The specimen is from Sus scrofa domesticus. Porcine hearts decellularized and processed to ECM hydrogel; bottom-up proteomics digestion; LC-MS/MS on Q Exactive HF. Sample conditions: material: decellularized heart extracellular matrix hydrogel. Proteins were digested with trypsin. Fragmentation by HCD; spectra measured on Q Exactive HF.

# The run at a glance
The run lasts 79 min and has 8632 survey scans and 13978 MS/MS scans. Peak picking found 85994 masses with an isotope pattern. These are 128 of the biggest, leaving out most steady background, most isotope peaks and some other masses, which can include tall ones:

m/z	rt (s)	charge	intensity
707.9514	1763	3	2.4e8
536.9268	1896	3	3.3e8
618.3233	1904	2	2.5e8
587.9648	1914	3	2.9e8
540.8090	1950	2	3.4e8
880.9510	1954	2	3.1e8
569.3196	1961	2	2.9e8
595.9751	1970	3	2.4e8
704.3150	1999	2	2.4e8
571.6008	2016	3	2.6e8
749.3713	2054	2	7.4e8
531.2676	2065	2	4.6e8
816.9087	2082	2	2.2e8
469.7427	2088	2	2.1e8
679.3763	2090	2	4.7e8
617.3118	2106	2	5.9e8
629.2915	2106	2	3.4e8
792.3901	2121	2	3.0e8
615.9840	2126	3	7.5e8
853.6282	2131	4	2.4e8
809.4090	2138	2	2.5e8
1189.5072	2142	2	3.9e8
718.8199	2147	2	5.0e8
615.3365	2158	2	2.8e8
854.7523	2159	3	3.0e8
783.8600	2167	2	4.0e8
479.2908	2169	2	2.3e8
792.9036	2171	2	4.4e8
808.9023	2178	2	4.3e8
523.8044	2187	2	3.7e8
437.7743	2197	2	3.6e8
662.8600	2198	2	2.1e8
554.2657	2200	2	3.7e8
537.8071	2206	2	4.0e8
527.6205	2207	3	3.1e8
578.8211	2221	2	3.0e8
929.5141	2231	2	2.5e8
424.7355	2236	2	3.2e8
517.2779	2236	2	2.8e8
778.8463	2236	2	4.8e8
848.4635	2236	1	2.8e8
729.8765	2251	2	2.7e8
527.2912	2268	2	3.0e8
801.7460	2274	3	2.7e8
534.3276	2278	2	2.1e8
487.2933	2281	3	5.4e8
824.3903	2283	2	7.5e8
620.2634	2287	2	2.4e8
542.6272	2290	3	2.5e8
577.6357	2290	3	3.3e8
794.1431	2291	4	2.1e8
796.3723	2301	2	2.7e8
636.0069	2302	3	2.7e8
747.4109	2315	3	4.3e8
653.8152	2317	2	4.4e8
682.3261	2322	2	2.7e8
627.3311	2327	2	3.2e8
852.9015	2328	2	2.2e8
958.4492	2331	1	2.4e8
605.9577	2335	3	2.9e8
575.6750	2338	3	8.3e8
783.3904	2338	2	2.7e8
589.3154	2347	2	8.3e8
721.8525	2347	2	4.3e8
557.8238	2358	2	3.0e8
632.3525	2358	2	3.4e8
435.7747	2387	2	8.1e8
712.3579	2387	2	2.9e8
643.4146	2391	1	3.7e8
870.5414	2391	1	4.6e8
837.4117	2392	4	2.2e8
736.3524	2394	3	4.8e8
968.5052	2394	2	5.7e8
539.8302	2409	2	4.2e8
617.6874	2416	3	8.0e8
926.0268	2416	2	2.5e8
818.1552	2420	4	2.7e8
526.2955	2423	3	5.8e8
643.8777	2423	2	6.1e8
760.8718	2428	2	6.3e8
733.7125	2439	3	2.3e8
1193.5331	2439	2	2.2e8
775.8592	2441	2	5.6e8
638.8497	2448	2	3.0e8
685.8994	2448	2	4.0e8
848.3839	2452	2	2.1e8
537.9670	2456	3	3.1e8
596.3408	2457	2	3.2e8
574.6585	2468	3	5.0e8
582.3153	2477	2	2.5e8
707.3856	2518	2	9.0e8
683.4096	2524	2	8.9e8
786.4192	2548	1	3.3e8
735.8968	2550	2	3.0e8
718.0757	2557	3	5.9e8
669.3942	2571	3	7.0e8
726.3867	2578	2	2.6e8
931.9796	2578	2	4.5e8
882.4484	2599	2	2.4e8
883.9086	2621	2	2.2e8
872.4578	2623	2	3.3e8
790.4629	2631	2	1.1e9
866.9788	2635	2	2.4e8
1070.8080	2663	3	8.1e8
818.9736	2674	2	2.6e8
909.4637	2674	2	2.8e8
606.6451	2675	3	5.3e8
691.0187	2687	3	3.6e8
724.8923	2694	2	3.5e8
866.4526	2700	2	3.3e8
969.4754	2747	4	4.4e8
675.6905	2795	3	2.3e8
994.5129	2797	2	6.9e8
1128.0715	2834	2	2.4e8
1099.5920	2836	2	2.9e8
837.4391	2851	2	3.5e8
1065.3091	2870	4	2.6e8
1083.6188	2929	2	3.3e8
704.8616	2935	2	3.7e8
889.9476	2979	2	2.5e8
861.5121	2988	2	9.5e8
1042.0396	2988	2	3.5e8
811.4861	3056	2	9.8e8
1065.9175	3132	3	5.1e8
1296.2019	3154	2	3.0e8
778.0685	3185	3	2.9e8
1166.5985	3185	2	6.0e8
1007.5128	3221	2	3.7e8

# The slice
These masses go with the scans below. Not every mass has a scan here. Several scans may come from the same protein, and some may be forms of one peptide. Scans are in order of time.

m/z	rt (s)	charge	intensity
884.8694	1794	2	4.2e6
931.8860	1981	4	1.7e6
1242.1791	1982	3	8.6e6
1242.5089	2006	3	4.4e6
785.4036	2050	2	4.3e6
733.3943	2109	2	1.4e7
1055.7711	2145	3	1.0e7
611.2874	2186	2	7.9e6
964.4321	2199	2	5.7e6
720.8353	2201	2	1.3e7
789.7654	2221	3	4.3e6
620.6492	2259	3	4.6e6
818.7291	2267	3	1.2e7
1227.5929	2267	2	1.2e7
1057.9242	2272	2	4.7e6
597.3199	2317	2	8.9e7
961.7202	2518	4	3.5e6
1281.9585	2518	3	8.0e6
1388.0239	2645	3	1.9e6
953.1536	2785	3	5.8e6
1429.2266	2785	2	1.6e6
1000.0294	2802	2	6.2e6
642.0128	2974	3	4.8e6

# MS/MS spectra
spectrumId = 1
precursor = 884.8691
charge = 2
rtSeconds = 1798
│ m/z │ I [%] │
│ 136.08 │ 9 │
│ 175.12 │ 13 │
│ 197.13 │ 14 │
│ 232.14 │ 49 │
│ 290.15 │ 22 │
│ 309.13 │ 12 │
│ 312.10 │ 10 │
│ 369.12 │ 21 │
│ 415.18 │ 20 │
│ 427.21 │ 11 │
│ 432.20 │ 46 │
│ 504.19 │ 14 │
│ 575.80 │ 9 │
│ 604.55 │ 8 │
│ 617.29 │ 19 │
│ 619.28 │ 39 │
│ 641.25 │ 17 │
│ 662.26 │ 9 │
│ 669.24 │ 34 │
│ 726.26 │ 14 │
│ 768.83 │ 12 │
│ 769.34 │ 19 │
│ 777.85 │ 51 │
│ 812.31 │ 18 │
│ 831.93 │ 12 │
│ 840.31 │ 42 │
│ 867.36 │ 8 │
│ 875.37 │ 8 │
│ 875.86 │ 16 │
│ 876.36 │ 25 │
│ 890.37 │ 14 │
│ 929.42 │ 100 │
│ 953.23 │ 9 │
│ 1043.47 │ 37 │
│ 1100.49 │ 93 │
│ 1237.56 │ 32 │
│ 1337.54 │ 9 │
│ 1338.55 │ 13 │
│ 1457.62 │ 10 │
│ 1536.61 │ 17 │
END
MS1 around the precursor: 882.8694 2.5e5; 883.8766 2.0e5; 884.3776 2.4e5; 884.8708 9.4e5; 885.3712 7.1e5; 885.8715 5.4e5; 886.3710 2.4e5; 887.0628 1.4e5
Annotation:
* 175.12 = y1
* 432.20 = y3
* 617.29 = y5
* 929.42 = y8
* 1043.47 = y9
* 1100.49 = y10
* 1237.56 = y11
* 619.28 = y11^2
* 1457.62 = y13
* 777.85 = y14^2
* 312.10 = b3
* 369.12 = b4
* 669.24 = b6
* 726.26 = b7
* 840.31 = b8
* 1337.54 = b13
* 415.18 = y3-NH3
* 768.83 = y14-H2O^2
* 769.34 = y14-NH3^2
* 504.19 = b10-NH3^2
* 641.25 = a6
* 812.31 = a8
* 875.86 = precursor-H2O^2
* 876.36 = precursor-NH3^2
* 309.13 = HGN internal
* 136.08 = Y immonium
* 1338.55 = b13 M+1
Best candidate: C[Pyro-carbamidomethyl]APGYHGNPSQGQPC[Carbamidomethyl]R
Certainty: 0.75
Source protein: Basement membrane-specific heparan sulfate proteoglycan core protein (A0A481BCW8), if the peptide is right

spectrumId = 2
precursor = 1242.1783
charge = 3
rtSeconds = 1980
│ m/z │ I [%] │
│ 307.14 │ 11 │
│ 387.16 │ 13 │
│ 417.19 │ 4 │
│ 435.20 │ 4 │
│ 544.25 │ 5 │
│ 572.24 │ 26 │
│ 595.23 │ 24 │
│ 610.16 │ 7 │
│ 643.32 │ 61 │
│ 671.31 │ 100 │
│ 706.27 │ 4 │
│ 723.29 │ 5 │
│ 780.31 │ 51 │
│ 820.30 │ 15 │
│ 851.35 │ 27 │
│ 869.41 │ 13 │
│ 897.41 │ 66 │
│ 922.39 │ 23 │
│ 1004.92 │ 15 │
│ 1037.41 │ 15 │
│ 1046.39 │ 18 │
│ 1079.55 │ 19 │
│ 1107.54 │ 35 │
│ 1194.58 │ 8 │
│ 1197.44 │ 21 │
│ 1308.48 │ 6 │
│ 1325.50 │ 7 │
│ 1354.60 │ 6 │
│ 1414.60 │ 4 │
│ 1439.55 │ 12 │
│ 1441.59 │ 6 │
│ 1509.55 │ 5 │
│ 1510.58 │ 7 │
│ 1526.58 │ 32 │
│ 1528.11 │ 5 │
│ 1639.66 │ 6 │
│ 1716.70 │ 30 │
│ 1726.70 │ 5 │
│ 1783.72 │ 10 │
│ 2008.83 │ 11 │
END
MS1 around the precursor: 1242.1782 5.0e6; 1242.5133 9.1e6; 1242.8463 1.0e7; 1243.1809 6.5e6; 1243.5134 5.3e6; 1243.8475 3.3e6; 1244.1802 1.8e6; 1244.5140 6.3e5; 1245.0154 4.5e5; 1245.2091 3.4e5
Annotation:
* 307.14 = y2
* 435.20 = y3
* 595.23 = y4
* 723.29 = y5
* 780.31 = y6
* 851.35 = y7
* 922.39 = y8
* 1037.41 = y9
* 1197.44 = y10
* 1325.50 = y11
* 1439.55 = y12
* 1526.58 = y13
* 1639.66 = y14
* 1726.70 = y15
* 1783.72 = y16
* 2008.83 = y18
* 1004.92 = y18^2
* 387.16 = b3
* 572.24 = b5
* 671.31 = b6
* 897.41 = b8
* 1107.54 = b10
* 1194.58 = b11
* 1354.60 = b12
* 1716.70 = b15
* 417.19 = y3-H2O
* 706.27 = y5-NH3
* 1308.48 = y11-NH3
* 1509.55 = y13-NH3
* 544.25 = a5
* 643.32 = a6
* 869.41 = a8
* 1079.55 = a10
Best candidate: RDDGQVPEPISC[Carbamidomethyl]SC[Carbamidomethyl]DPQGSISNQC[Carbamidomethyl]DAAGQC[Carbamidomethyl]QC[Carbamidomethyl]K
Certainty: 0.99
Source protein: Basement membrane-specific heparan sulfate proteoglycan core protein (A0A481BCW8)

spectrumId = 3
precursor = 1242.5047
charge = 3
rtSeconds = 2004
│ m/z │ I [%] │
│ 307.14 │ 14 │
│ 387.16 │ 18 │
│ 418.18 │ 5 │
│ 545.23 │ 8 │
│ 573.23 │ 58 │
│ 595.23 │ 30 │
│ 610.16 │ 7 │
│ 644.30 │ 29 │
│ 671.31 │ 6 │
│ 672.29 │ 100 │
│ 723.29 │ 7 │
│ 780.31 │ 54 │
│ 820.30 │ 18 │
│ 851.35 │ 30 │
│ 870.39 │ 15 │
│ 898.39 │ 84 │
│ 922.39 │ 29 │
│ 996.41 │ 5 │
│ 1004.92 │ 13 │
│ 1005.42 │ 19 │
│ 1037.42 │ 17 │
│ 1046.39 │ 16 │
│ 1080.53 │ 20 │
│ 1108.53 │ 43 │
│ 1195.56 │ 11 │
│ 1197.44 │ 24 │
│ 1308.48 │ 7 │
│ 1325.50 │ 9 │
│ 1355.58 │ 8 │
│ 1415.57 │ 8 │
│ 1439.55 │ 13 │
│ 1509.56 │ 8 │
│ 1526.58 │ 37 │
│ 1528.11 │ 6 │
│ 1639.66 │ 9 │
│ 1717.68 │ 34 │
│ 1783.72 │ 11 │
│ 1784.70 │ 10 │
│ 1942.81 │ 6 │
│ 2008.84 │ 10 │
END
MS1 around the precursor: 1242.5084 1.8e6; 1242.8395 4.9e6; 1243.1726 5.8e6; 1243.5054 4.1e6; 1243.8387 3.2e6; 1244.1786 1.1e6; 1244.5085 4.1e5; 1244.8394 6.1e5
Relative to scan 2, this peptide measures about 0.98 Da heavier. Shared peaks include that scan's y10, y11, y12, y13, y14, y16, y18 and y18^2. Moved by the same mass: scan 2's b5 to 573.23, b6 to 672.29, b8 to 898.39, b10 to 1108.53, b11 to 1195.56.
Annotation:
* 307.14 = y2
* 595.23 = y4
* 723.29 = y5
* 780.31 = y6
* 851.35 = y7
* 922.39 = y8
* 1037.42 = y9
* 1197.44 = y10
* 1325.50 = y11
* 1439.55 = y12
* 1526.58 = y13
* 1639.66 = y14
* 1783.72 = y16
* 2008.84 = y18
* 1004.92 = y18^2
* 387.16 = b3
* 573.23 = b5
* 672.29 = b6
* 898.39 = b8
* 1108.53 = b10
* 1195.56 = b11
* 1355.58 = b12
* 1717.68 = b15
* 418.18 = y3-NH3
* 1308.48 = y11-NH3
* 1509.56 = y13-NH3
* 996.41 = y18-NH3^2
* 545.23 = a5
* 644.30 = a6
* 870.39 = a8
* 1080.53 = a10
* 1005.42 = y18^2 M+1
Best candidate: RDDGQ[Deamidated]VPEPISC[Carbamidomethyl]SC[Carbamidomethyl]DPQGSISNQC[Carbamidomethyl]DAAGQC[Carbamidomethyl]QC[Carbamidomethyl]K
Certainty: 0.95
Source protein: Basement membrane-specific heparan sulfate proteoglycan core protein (A0A481BCW8)

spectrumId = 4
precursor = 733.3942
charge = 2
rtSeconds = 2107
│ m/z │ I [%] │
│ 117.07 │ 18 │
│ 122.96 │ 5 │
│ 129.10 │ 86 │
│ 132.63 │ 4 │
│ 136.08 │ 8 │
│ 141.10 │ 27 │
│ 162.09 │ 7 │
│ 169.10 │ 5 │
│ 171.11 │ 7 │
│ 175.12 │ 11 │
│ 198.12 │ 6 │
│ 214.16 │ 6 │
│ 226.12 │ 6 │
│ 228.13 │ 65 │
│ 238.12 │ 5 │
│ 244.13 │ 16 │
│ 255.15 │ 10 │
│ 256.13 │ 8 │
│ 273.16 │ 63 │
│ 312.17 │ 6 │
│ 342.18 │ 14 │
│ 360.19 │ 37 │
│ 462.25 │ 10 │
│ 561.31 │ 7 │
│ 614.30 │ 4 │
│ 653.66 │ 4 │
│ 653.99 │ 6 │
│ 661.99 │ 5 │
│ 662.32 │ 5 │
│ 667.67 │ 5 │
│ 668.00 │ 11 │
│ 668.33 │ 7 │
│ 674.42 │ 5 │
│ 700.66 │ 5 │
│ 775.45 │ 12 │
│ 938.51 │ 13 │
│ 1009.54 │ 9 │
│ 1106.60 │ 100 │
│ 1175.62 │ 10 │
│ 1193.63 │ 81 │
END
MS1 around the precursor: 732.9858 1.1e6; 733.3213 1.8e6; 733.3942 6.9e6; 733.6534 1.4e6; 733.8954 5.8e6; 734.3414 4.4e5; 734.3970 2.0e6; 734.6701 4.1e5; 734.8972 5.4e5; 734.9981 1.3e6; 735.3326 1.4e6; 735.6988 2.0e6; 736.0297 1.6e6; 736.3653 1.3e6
Annotation:
* 175.12 = y1
* 462.25 = y3
* 561.31 = y4
* 775.45 = y6
* 938.51 = y7
* 1009.54 = y8
* 1106.60 = y9
* 1193.63 = y10
* 273.16 = b2
* 360.19 = b3
* 1175.62 = y10-H2O
* 255.15 = b2-H2O
* 256.13 = b2-NH3
* 342.18 = b3-H2O
* 117.07 = a1
* 141.10 = PA-CO internal
* 169.10 = PA internal
* 136.08 = Y immonium
Best candidate: [Carbamidomethyl]-SKSPAYTLVWTR
Certainty: 0.60
Other possibilities: SK[Carbamidomethyl]SPAYTLVWTR [0.10]
Source protein: Basement membrane-specific heparan sulfate proteoglycan core protein (A0A481BCW8), if the peptide is right

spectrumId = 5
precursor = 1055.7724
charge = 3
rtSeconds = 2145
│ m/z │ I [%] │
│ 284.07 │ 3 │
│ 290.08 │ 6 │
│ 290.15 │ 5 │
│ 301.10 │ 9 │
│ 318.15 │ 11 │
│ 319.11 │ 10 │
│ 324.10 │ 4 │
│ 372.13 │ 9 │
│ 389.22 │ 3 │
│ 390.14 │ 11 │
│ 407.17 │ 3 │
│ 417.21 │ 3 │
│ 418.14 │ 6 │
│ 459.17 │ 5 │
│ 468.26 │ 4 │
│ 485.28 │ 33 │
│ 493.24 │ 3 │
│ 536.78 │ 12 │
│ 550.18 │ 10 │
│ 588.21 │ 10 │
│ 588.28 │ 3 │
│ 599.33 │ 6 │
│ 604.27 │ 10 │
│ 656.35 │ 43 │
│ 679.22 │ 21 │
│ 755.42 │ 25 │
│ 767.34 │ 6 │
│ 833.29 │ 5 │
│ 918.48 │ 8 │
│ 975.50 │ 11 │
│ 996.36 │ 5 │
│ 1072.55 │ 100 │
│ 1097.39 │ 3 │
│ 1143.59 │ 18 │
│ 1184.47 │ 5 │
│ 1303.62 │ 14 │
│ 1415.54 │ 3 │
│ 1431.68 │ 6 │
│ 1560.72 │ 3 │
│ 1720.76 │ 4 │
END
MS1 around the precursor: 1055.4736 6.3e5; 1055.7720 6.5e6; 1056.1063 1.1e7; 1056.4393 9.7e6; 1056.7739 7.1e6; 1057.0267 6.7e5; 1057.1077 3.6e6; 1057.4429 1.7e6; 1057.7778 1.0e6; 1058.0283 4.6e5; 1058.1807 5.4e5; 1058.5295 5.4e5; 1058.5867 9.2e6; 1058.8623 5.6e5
Annotation:
* 485.28 = y4
* 599.33 = y5
* 656.35 = y6
* 755.42 = y7
* 918.48 = y8
* 975.50 = y9
* 1072.55 = y10
* 536.78 = y10^2
* 1143.59 = y11
* 1303.62 = y12
* 1431.68 = y13
* 1560.72 = y14
* 1720.76 = y15
* 319.11 = b2
* 390.14 = b3
* 550.18 = b4
* 679.22 = b5
* 833.29 = b7
* 996.36 = b8
* 1097.39 = b9
* 468.26 = y4-NH3
* 301.10 = b2-H2O
* 372.13 = b3-H2O
* 290.08 = C[Carbamidomethyl]E internal
* 318.15 = PGY internal
* 324.10 = YC[Carbamidomethyl] internal
* 417.21 = PGYV internal
* 418.14 = C[Carbamidomethyl]EQ internal
* 588.28 = PGYVGN internal
* 604.27 = PGYTGQ internal
Best candidate: [Carbamidomethyl]-C[Carbamidomethyl]TAC[Carbamidomethyl]EPGYTGQYC[Carbamidomethyl]EQC[Carbamidomethyl]APGYVGNPNVR
Certainty: 0.75
Source protein: Basement membrane-specific heparan sulfate proteoglycan core protein (A0A481BCW8), if the peptide is right

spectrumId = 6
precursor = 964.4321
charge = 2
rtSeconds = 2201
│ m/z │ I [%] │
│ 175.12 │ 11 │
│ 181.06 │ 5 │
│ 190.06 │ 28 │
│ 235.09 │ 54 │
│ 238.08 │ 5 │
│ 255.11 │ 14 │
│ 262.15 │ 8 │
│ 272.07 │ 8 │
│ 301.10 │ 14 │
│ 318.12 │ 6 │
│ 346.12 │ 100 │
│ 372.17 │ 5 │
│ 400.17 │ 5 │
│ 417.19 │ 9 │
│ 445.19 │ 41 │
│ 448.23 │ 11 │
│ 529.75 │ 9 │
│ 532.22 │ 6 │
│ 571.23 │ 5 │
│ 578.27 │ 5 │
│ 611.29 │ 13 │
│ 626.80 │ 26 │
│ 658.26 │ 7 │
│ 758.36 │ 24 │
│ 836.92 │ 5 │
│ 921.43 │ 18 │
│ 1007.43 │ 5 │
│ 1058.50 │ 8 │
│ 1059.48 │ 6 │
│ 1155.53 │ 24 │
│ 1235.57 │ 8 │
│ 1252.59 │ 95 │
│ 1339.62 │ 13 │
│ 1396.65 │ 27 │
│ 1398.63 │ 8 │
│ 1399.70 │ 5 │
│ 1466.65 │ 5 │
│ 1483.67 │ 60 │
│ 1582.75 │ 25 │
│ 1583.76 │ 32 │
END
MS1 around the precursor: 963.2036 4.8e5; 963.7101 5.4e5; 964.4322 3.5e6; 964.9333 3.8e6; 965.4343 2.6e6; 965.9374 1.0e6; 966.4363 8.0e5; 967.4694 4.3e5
Annotation:
* 175.12 = y1
* 262.15 = y2
* 448.23 = y3
* 611.29 = y4
* 758.36 = y5
* 921.43 = y6
* 1058.50 = y7
* 529.75 = y7^2
* 1155.53 = y8
* 578.27 = y8^2
* 1252.59 = y9
* 626.80 = y9^2
* 1339.62 = y10
* 1396.65 = y11
* 1483.67 = y12
* 1582.75 = y13
* 346.12 = b2
* 445.19 = b3
* 532.22 = b4
* 1007.43 = b9
* 1235.57 = y9-NH3
* 1466.65 = y12-NH3
* 571.23 = b5-H2O
* 658.26 = b6-H2O
* 190.06 = a1
* 318.12 = a2
* 417.19 = a3
* 1583.76 = y13 M+1
Best candidate: [Carbamidomethyl]-C[Carbamidomethyl]QVSGSPPHYFYWSR
Certainty: 0.75
Source protein: Basement membrane-specific heparan sulfate proteoglycan core protein (A0A481BCW8), if the peptide is right

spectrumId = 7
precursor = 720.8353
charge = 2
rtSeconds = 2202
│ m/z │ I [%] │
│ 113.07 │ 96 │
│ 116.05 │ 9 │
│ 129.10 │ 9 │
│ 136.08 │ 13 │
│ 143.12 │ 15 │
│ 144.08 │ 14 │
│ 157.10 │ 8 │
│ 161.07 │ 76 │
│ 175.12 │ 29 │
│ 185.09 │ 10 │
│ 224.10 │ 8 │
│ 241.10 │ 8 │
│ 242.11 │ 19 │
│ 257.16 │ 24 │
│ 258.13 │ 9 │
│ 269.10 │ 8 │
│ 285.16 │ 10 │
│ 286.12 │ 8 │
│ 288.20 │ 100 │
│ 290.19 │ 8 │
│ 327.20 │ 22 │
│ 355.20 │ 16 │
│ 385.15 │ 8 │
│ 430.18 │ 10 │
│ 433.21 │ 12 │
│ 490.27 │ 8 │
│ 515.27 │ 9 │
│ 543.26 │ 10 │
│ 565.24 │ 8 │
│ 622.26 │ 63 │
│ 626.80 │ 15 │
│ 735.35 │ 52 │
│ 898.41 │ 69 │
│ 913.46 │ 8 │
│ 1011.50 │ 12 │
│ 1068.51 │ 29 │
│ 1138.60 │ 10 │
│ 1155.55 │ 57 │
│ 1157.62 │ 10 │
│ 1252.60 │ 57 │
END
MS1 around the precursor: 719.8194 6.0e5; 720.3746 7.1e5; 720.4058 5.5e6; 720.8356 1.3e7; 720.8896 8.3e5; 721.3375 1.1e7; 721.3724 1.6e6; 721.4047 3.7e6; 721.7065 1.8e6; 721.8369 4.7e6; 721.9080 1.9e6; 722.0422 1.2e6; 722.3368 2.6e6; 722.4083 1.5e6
Annotation:
* 175.12 = y1
* 565.24 = y4
* 622.26 = y5
* 735.35 = y6
* 898.41 = y7
* 1011.50 = y8
* 1068.51 = y9
* 1155.55 = y10
* 1252.60 = y11
* 626.80 = y11^2
* 286.12 = b2
* 430.18 = b4
* 543.26 = b5
* 161.07 = a1
* 258.13 = a2
* 515.27 = a5
* 157.10 = PS-CO internal
* 185.09 = PS internal
* 224.10 = PSG-H2O internal
* 242.11 = PSG internal
* 355.20 = PSGL internal
* 136.08 = Y immonium
Best candidate: [Carbamidomethyl]-MPSGLYLGTC[Carbamidomethyl]ER
Certainty: 0.75
Other possibilities: M[Carbamidomethyl]PSGLYLGTC[Carbamidomethyl]ER [0.15]
Source protein: Basement membrane-specific heparan sulfate proteoglycan core protein (A0A481BCW8)

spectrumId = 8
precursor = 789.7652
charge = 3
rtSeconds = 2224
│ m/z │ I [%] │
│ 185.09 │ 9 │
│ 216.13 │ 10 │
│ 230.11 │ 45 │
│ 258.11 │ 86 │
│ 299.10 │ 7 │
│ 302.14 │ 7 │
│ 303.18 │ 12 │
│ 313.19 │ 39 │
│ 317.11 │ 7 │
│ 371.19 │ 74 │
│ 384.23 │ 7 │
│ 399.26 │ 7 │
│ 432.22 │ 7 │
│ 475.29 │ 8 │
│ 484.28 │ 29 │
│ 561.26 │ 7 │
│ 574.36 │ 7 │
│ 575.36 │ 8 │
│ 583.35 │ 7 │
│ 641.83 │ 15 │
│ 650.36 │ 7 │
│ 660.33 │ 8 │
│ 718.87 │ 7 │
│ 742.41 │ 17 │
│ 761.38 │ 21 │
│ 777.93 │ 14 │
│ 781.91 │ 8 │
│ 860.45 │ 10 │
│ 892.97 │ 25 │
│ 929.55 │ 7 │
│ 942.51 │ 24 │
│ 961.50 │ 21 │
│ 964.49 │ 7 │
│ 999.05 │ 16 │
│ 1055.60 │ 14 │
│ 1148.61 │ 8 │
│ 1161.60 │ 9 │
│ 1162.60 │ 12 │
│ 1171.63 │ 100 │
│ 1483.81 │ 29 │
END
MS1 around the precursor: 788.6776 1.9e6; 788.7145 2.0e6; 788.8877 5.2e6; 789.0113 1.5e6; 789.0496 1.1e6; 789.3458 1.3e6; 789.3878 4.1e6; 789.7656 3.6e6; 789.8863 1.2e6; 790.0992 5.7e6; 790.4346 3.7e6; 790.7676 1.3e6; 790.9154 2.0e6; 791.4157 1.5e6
Annotation:
* 303.18 = y2
* 432.22 = y3
* 561.26 = y4
* 660.33 = y5
* 761.38 = y6
* 860.45 = y7
* 961.50 = y8
* 1171.63 = y10
* 650.36 = y11^2
* 1483.81 = y13
* 742.41 = y13^2
* 777.93 = y14^2
* 892.97 = y16^2
* 942.51 = y17^2
* 999.05 = y18^2
* 1055.60 = y19^2
* 258.11 = b2
* 371.19 = b3
* 484.28 = b4
* 583.35 = b5
* 230.11 = a2
* 185.09 = PS internal
* 216.13 = SK internal
* 302.14 = TEA internal
* 313.19 = PSK internal
* 384.23 = APSK internal
Best candidate: [Carbamidomethyl]-AELLVTEAPSKPITVTVEEQR
Certainty: 0.75
Source protein: Basement membrane-specific heparan sulfate proteoglycan core protein (A0A481BCW8), if the peptide is right

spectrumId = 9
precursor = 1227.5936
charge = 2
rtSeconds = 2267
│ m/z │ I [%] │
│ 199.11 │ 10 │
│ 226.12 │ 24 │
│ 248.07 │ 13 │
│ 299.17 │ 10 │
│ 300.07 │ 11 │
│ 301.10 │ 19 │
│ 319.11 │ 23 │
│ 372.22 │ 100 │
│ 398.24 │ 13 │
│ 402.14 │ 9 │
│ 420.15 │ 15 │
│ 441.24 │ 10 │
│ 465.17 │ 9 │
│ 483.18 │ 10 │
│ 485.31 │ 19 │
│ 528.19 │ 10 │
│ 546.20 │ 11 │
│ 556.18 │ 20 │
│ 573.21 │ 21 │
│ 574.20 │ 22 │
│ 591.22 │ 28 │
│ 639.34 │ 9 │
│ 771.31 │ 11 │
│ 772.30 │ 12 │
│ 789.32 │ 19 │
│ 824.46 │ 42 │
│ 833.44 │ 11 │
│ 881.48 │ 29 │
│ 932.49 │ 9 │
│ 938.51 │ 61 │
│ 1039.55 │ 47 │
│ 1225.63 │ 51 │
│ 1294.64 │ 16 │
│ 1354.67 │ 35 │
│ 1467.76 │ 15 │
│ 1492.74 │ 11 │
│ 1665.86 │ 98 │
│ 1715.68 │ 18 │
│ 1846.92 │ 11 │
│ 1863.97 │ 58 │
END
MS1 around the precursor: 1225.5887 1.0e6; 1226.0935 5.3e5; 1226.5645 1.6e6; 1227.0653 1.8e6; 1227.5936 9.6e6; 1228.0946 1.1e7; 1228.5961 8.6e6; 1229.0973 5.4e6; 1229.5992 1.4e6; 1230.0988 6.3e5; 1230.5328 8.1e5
Annotation:
* 372.22 = y3
* 485.31 = y4
* 824.46 = y8
* 881.48 = y9
* 938.51 = y10
* 1039.55 = y11
* 1225.63 = y12
* 1354.67 = y13
* 1467.76 = y14
* 1665.86 = y16
* 833.44 = y16^2
* 1863.97 = y18
* 932.49 = y18^2
* 248.07 = b2
* 319.11 = b3
* 420.15 = b4
* 591.22 = b6
* 789.32 = b8
* 1846.92 = y18-NH3
* 301.10 = b3-H2O
* 402.14 = b4-H2O
* 573.21 = b6-H2O
* 574.20 = b6-NH3
* 771.31 = b8-H2O
* 772.30 = b8-NH3
* 199.11 = PT internal
* 226.12 = PQ internal
* 299.17 = GQL internal
* 441.24 = PTLE internal
* 639.34 = PTPTLE internal
Best candidate: C[Carbamidomethyl]SATGNPTPTLEWTGGPGGQLPQK
Certainty: 0.99
Source protein: Basement membrane-specific heparan sulfate proteoglycan core protein (A0A481BCW8)

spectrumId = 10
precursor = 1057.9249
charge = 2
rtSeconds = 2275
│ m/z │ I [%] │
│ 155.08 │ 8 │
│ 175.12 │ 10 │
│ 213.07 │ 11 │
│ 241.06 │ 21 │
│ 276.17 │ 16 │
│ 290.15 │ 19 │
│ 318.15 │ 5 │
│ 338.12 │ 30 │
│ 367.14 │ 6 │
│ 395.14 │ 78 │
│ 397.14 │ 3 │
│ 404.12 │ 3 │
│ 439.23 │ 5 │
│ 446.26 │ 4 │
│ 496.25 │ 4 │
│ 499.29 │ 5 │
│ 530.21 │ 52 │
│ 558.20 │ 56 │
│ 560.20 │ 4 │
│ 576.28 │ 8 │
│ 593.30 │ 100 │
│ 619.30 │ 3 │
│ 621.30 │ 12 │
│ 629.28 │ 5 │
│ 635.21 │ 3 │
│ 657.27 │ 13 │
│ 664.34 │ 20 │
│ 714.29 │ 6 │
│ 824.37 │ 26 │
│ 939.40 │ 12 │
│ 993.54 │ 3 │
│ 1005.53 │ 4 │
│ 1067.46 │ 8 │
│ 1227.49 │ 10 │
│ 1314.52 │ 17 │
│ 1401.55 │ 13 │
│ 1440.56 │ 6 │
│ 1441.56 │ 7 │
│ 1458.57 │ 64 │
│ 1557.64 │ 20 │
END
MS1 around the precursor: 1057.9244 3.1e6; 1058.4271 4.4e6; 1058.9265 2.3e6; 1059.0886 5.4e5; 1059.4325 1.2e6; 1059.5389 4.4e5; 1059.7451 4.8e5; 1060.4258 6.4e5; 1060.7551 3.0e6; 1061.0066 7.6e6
Annotation:
* 175.12 = y1
* 276.17 = y2
* 439.23 = y3
* 496.25 = y4
* 593.30 = y5
* 664.34 = y6
* 824.37 = y7
* 939.40 = y8
* 1067.46 = y9
* 1227.49 = y10
* 1314.52 = y11
* 1401.55 = y12
* 1458.57 = y13
* 1557.64 = y14
* 241.06 = b2
* 338.12 = b3
* 395.14 = b4
* 558.20 = b5
* 657.27 = b6
* 714.29 = b7
* 576.28 = y5-NH3
* 1440.56 = y13-H2O
* 213.07 = a2
* 367.14 = a4
* 530.21 = a5
* 629.28 = a6
* 155.08 = PG internal
* 318.15 = PGY internal
* 404.12 = C[Carbamidomethyl]QD internal
* 1441.56 = y13-H2O M+1
Best candidate: C[Pyro-carbamidomethyl]PPGYVGSSC[Carbamidomethyl]QDC[Carbamidomethyl]APGYTR
Certainty: 0.75
Source protein: Basement membrane-specific heparan sulfate proteoglycan core protein (A0A481BCW8), if the peptide is right

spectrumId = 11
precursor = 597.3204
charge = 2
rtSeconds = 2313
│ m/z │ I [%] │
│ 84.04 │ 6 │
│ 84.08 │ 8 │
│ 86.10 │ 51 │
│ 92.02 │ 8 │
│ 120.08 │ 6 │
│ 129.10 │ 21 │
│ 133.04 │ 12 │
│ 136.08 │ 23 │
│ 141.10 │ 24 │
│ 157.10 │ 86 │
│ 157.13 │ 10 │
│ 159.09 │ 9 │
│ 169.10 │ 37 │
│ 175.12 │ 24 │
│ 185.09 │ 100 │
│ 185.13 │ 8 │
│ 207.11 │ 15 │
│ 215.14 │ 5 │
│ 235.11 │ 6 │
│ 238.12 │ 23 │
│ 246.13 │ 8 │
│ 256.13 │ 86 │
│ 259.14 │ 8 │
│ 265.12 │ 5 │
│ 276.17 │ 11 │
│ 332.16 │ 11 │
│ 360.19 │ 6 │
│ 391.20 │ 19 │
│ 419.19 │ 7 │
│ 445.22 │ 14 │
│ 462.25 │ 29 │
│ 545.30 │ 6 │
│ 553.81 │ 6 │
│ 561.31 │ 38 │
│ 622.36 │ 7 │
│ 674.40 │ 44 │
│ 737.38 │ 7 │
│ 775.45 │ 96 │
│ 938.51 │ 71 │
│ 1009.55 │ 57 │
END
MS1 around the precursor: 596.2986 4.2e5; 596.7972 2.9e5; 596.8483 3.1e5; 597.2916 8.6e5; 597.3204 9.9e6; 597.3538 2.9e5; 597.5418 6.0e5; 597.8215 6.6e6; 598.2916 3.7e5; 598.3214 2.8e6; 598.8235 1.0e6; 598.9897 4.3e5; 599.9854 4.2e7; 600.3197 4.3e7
Annotation:
* 175.12 = y1
* 276.17 = y2
* 462.25 = y3
* 561.31 = y4
* 674.40 = y5
* 775.45 = y6
* 938.51 = y7
* 1009.55 = y8
* 553.81 = y9^2
* 185.09 = b2
* 256.13 = b3
* 419.19 = b4
* 259.14 = y2-NH3
* 445.22 = y3-NH3
* 238.12 = b3-H2O
* 157.10 = a2
* 391.20 = a4
* 141.10 = PA-CO internal
* 169.10 = PA internal
* 207.11 = AY-CO internal
* 215.14 = TL internal
* 235.11 = AY internal
* 265.12 = YT internal
* 332.16 = PAY internal
* 86.10 = L/I immonium
* 136.08 = Y immonium
* 159.09 = W immonium
Best candidate: SPAYTLVWTR
Certainty: 0.99
Source protein: Basement membrane-specific heparan sulfate proteoglycan core protein (A0A481BCW8)

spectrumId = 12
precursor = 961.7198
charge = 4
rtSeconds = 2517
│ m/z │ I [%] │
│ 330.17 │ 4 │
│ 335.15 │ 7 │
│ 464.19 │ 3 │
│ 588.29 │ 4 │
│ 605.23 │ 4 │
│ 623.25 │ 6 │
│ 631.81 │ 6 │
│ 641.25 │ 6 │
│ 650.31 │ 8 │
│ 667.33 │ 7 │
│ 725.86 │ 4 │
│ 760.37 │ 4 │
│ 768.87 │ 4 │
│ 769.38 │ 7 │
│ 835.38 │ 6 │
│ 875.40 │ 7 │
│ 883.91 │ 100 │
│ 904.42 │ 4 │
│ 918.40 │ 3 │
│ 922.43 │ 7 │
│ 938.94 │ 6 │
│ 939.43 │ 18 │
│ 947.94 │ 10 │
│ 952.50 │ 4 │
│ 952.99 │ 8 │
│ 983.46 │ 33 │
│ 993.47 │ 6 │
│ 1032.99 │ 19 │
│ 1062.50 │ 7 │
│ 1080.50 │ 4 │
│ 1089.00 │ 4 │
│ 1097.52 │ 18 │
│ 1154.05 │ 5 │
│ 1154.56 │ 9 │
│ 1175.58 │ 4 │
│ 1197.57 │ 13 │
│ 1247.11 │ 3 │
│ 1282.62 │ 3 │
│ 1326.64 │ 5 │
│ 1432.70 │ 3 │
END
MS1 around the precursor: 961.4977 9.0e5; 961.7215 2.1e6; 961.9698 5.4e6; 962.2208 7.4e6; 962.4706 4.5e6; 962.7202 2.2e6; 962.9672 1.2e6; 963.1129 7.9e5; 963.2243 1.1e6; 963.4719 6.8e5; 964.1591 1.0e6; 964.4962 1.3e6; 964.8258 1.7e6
Annotation:
* 335.15 = y2
* 464.19 = y3
* 918.40 = y7
* 650.31 = y11^2
* 835.38 = y15^2
* 883.91 = y16^2
* 947.94 = y17^2
* 983.46 = y18^2
* 1032.99 = y19^2
* 1097.52 = y20^2
* 1154.05 = y21^2
* 1197.57 = y22^2
* 1247.11 = y23^2
* 1282.62 = y24^2
* 1175.58 = y34^3
* 922.43 = b9
* 993.47 = b10
* 1080.50 = b11
* 875.40 = y16-NH3^2
* 938.94 = y17-H2O^2
* 939.43 = y17-NH3^2
* 1089.00 = y20-NH3^2
* 623.25 = b6-H2O
* 904.42 = b9-H2O
* 1062.50 = b11-H2O
* 330.17 = SLE internal
* 1154.56 = y21^2 M+1
Best candidate: ATFSSM[Oxidation]PLAASISAVSLEVAQPGPSEGPRAPEVEEC[Carbamidomethyl]R
Certainty: 0.99
Source protein: Basement membrane-specific heparan sulfate proteoglycan core protein (A0A481BCW8)

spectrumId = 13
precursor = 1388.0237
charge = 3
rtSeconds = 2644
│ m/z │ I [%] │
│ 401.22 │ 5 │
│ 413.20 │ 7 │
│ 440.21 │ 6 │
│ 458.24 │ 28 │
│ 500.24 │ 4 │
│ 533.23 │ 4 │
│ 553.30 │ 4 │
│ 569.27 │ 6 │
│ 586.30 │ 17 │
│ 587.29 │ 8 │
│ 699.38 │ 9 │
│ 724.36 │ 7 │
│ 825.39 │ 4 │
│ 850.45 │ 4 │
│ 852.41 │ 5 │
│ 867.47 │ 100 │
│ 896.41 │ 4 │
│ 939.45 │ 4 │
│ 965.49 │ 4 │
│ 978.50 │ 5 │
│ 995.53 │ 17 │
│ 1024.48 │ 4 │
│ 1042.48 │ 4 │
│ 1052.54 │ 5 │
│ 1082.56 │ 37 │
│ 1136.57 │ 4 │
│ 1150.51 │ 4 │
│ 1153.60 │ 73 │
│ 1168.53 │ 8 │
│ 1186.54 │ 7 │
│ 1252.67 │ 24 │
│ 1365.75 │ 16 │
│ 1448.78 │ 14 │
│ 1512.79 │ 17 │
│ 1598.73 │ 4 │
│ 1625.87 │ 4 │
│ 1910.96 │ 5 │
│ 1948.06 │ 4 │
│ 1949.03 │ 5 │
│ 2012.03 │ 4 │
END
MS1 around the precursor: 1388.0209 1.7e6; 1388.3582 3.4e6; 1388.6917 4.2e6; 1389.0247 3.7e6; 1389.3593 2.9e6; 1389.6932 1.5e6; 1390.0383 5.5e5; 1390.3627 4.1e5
Annotation:
* 401.22 = y3
* 458.24 = y4
* 586.30 = y5
* 699.38 = y6
* 867.47 = y8
* 995.53 = y9
* 1082.56 = y10
* 1153.60 = y11
* 1252.67 = y12
* 1365.75 = y13
* 1512.79 = y14
* 1625.87 = y15
* 1910.96 = y18
* 2012.03 = y19
* 1042.48 = b10
* 1186.54 = b12
* 1598.73 = b16
* 569.27 = y5-NH3
* 850.45 = y8-NH3
* 978.50 = y9-NH3
* 1136.57 = y11-NH3
* 1448.78 = y14-CH4SO
* 896.41 = b9-H2O
* 1024.48 = b10-H2O
* 1168.53 = b12-H2O
* 413.20 = PLSD internal
* 440.21 = PDVQ internal
* 553.30 = PDVQI internal
Best candidate: YSLSYTAGAQGSPLSDPDVQITGNNIM[Oxidation]LVASQPALQGPER
Certainty: 0.90
Source protein: Basement membrane-specific heparan sulfate proteoglycan core protein (A0A481BCW8)

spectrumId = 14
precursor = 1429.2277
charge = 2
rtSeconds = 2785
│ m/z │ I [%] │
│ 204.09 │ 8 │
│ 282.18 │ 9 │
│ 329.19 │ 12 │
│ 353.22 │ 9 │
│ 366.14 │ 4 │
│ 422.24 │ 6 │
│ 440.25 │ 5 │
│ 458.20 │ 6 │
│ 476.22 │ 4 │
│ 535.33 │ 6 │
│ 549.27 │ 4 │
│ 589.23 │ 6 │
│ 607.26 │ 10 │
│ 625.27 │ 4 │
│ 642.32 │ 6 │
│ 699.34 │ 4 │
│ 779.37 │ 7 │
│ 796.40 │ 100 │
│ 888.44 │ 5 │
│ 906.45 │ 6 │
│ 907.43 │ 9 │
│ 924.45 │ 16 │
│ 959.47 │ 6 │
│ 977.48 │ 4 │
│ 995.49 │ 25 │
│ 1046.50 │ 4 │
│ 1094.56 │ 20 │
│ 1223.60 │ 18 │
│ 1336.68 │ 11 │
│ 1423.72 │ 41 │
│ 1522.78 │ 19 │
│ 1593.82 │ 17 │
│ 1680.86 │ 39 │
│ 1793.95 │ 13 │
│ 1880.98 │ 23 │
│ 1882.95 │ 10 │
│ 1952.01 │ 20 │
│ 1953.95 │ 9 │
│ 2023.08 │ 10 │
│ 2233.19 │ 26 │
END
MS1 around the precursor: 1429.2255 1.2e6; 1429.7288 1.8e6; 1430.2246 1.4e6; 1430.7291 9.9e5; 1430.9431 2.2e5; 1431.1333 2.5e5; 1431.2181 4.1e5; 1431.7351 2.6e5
Annotation:
* 329.19 = y3
* 642.32 = y6
* 699.34 = y7
* 796.40 = y8
* 924.45 = y9
* 995.49 = y10
* 1094.56 = y11
* 1223.60 = y12
* 1336.68 = y13
* 1423.72 = y14
* 1522.78 = y15
* 1593.82 = y16
* 1680.86 = y17
* 1793.95 = y18
* 1880.98 = y19
* 1952.01 = y20
* 2023.08 = y21
* 2233.19 = y23
* 625.27 = b6
* 906.45 = b9
* 977.48 = b10
* 779.37 = y8-NH3
* 907.43 = y9-NH3
* 476.22 = b5-H2O
* 607.26 = b6-H2O
* 888.44 = b9-H2O
* 959.47 = b10-H2O
* 1046.50 = b11-H2O
* 282.18 = PLA internal
* 353.22 = PLAA internal
* 440.25 = PLAAS internal
Best candidate: ATFSSMPLAASISAVSLEVAQPGPSEGPR
Certainty: 0.99
Source protein: Basement membrane-specific heparan sulfate proteoglycan core protein (A0A481BCW8)

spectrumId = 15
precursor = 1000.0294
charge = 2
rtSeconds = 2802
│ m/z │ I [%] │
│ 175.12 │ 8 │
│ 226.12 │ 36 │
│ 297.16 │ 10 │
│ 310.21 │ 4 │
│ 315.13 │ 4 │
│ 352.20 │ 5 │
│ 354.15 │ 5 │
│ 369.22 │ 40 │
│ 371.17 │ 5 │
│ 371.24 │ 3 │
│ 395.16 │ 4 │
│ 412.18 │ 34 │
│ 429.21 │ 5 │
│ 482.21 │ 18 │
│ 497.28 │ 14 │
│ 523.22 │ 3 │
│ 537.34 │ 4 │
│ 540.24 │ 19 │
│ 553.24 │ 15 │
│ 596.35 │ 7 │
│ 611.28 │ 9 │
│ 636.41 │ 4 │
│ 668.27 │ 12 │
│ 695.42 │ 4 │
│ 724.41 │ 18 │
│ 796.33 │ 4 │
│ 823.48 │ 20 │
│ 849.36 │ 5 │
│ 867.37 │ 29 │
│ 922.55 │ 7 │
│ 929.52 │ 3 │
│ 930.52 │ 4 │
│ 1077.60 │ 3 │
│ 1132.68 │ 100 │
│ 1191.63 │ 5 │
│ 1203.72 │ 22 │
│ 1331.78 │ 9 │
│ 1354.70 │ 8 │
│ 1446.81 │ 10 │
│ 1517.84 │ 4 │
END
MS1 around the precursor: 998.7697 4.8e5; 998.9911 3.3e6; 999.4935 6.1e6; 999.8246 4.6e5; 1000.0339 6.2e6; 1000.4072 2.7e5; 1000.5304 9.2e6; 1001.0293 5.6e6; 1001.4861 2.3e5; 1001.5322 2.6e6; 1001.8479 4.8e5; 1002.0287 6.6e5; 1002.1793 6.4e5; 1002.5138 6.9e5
Annotation:
* 175.12 = y1
* 369.22 = y3
* 497.28 = y4
* 596.35 = y5
* 724.41 = y6
* 823.48 = y7
* 922.55 = y8
* 1132.68 = y10
* 1203.72 = y11
* 1331.78 = y12
* 1446.81 = y13
* 1517.84 = y14
* 354.15 = b3
* 482.21 = b4
* 553.24 = b5
* 668.27 = b6
* 796.33 = b7
* 867.37 = b8
* 352.20 = y3-NH3
* 849.36 = b8-H2O
* 226.12 = PQ internal
* 297.16 = PQA internal
* 310.21 = PLV internal
* 315.13 = QAD internal
* 412.18 = PQAD internal
* 537.34 = PLVVQ internal
* 540.24 = PQADQ internal
* 611.28 = PQADQA internal
* 636.41 = PLVVQV internal
Best candidate: C[Pyro-carbamidomethyl]LPQADQAPLVVQVQPPR
Certainty: 0.70
Source protein: Basement membrane-specific heparan sulfate proteoglycan core protein (A0A481BCW8), if the peptide is right

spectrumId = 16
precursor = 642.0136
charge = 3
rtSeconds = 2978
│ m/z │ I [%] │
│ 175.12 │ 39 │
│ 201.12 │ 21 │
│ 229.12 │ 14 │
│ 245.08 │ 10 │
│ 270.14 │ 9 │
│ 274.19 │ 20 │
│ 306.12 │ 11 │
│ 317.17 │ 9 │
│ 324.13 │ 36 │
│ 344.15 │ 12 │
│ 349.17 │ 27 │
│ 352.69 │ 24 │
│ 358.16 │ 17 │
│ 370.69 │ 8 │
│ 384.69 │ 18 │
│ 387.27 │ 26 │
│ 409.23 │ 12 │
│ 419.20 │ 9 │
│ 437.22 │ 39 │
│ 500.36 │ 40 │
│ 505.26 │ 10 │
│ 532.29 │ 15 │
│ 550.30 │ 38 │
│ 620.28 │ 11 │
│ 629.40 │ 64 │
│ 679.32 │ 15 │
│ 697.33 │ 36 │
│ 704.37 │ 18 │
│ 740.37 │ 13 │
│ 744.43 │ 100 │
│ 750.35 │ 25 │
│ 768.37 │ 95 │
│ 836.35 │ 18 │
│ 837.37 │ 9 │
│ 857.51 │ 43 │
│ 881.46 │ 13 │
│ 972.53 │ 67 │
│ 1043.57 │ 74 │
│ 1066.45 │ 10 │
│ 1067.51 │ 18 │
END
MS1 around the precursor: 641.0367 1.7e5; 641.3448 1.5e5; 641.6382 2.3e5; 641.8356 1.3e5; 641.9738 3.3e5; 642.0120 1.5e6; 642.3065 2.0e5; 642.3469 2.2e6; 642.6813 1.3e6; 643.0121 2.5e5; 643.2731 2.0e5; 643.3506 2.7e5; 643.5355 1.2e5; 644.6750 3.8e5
Annotation:
* 175.12 = y1
* 274.19 = y2
* 387.27 = y3
* 500.36 = y4
* 629.40 = y5
* 744.43 = y6
* 857.51 = y7
* 972.53 = y8
* 1043.57 = y9
* 324.13 = b2
* 437.22 = b3
* 550.30 = b4
* 697.33 = b5
* 349.17 = b5^2
* 768.37 = b6
* 384.69 = b6^2
* 881.46 = b7
* 1067.51 = b9
* 306.12 = b2-H2O
* 419.20 = b3-H2O
* 532.29 = b4-H2O
* 679.32 = b5-H2O
* 704.37 = b6-CH4SO
* 740.37 = a6
* 201.12 = DL-CO internal
* 229.12 = DL internal
* 245.08 = DE internal
* 344.15 = DLD internal
* 358.16 = LDE internal
Best candidate: [Carbamidomethyl]-EHLLM[Oxidation]ALADLDELLVR
Certainty: 0.70
Source protein: Basement membrane-specific heparan sulfate proteoglycan core protein (A0A481BCW8), if the peptide is right

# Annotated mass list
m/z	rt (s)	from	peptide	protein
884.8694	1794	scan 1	C[Pyro-carbamidomethyl]APGYHGNPSQGQPC[Carbamidomethyl]R (uncertain)	Basement membrane-specific heparan sulfate proteoglycan core protein (A0A481BCW8), if the peptide is right
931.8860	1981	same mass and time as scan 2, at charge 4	RDDGQVPEPISC[Carbamidomethyl]SC[Carbamidomethyl]DPQGSISNQC[Carbamidomethyl]DAAGQC[Carbamidomethyl]QC[Carbamidomethyl]K	Basement membrane-specific heparan sulfate proteoglycan core protein (A0A481BCW8)
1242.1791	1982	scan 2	RDDGQVPEPISC[Carbamidomethyl]SC[Carbamidomethyl]DPQGSISNQC[Carbamidomethyl]DAAGQC[Carbamidomethyl]QC[Carbamidomethyl]K	Basement membrane-specific heparan sulfate proteoglycan core protein (A0A481BCW8)
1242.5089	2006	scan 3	RDDGQ[Deamidated]VPEPISC[Carbamidomethyl]SC[Carbamidomethyl]DPQGSISNQC[Carbamidomethyl]DAAGQC[Carbamidomethyl]QC[Carbamidomethyl]K	Basement membrane-specific heparan sulfate proteoglycan core protein (A0A481BCW8)
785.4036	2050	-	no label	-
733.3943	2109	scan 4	[Carbamidomethyl]-SKSPAYTLVWTR (uncertain)	Basement membrane-specific heparan sulfate proteoglycan core protein (A0A481BCW8), if the peptide is right
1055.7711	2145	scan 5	[Carbamidomethyl]-C[Carbamidomethyl]TAC[Carbamidomethyl]EPGYTGQYC[Carbamidomethyl]EQC[Carbamidomethyl]APGYVGNPNVR (uncertain)	Basement membrane-specific heparan sulfate proteoglycan core protein (A0A481BCW8), if the peptide is right
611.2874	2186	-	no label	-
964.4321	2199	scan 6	[Carbamidomethyl]-C[Carbamidomethyl]QVSGSPPHYFYWSR (uncertain)	Basement membrane-specific heparan sulfate proteoglycan core protein (A0A481BCW8), if the peptide is right
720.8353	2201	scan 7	[Carbamidomethyl]-MPSGLYLGTC[Carbamidomethyl]ER (site uncertain)	Basement membrane-specific heparan sulfate proteoglycan core protein (A0A481BCW8)
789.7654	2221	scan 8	[Carbamidomethyl]-AELLVTEAPSKPITVTVEEQR (uncertain)	Basement membrane-specific heparan sulfate proteoglycan core protein (A0A481BCW8), if the peptide is right
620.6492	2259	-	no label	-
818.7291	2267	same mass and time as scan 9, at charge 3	C[Carbamidomethyl]SATGNPTPTLEWTGGPGGQLPQK	Basement membrane-specific heparan sulfate proteoglycan core protein (A0A481BCW8)
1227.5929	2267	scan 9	C[Carbamidomethyl]SATGNPTPTLEWTGGPGGQLPQK	Basement membrane-specific heparan sulfate proteoglycan core protein (A0A481BCW8)
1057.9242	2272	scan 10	C[Pyro-carbamidomethyl]PPGYVGSSC[Carbamidomethyl]QDC[Carbamidomethyl]APGYTR (uncertain)	Basement membrane-specific heparan sulfate proteoglycan core protein (A0A481BCW8), if the peptide is right
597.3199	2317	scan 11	SPAYTLVWTR	Basement membrane-specific heparan sulfate proteoglycan core protein (A0A481BCW8)
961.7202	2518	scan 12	ATFSSM[Oxidation]PLAASISAVSLEVAQPGPSEGPRAPEVEEC[Carbamidomethyl]R	Basement membrane-specific heparan sulfate proteoglycan core protein (A0A481BCW8)
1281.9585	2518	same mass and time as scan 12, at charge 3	ATFSSM[Oxidation]PLAASISAVSLEVAQPGPSEGPRAPEVEEC[Carbamidomethyl]R	Basement membrane-specific heparan sulfate proteoglycan core protein (A0A481BCW8)
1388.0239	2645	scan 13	YSLSYTAGAQGSPLSDPDVQITGNNIM[Oxidation]LVASQPALQGPER	Basement membrane-specific heparan sulfate proteoglycan core protein (A0A481BCW8)
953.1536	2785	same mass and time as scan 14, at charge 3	ATFSSMPLAASISAVSLEVAQPGPSEGPR	Basement membrane-specific heparan sulfate proteoglycan core protein (A0A481BCW8)
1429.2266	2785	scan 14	ATFSSMPLAASISAVSLEVAQPGPSEGPR	Basement membrane-specific heparan sulfate proteoglycan core protein (A0A481BCW8)
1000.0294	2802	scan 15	C[Pyro-carbamidomethyl]LPQADQAPLVVQVQPPR (uncertain)	Basement membrane-specific heparan sulfate proteoglycan core protein (A0A481BCW8), if the peptide is right
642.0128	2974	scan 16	[Carbamidomethyl]-EHLLM[Oxidation]ALADLDELLVR (uncertain)	Basement membrane-specific heparan sulfate proteoglycan core protein (A0A481BCW8), if the peptide is right

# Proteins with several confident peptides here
- Scans 2, 3, 7, 9, 11, 12, 13 and 14: 7 peptides of Basement membrane-specific heparan sulfate proteoglycan core protein (A0A481BCW8). These scans cover residues 1150-1161, 1268-1300, 1421-1460, 1499-1535, 1803-1812 and 1891-1914 of its 4403 residues. Scans 1, 4, 5, 6, 8, 10, 15 and 16 may belong here too.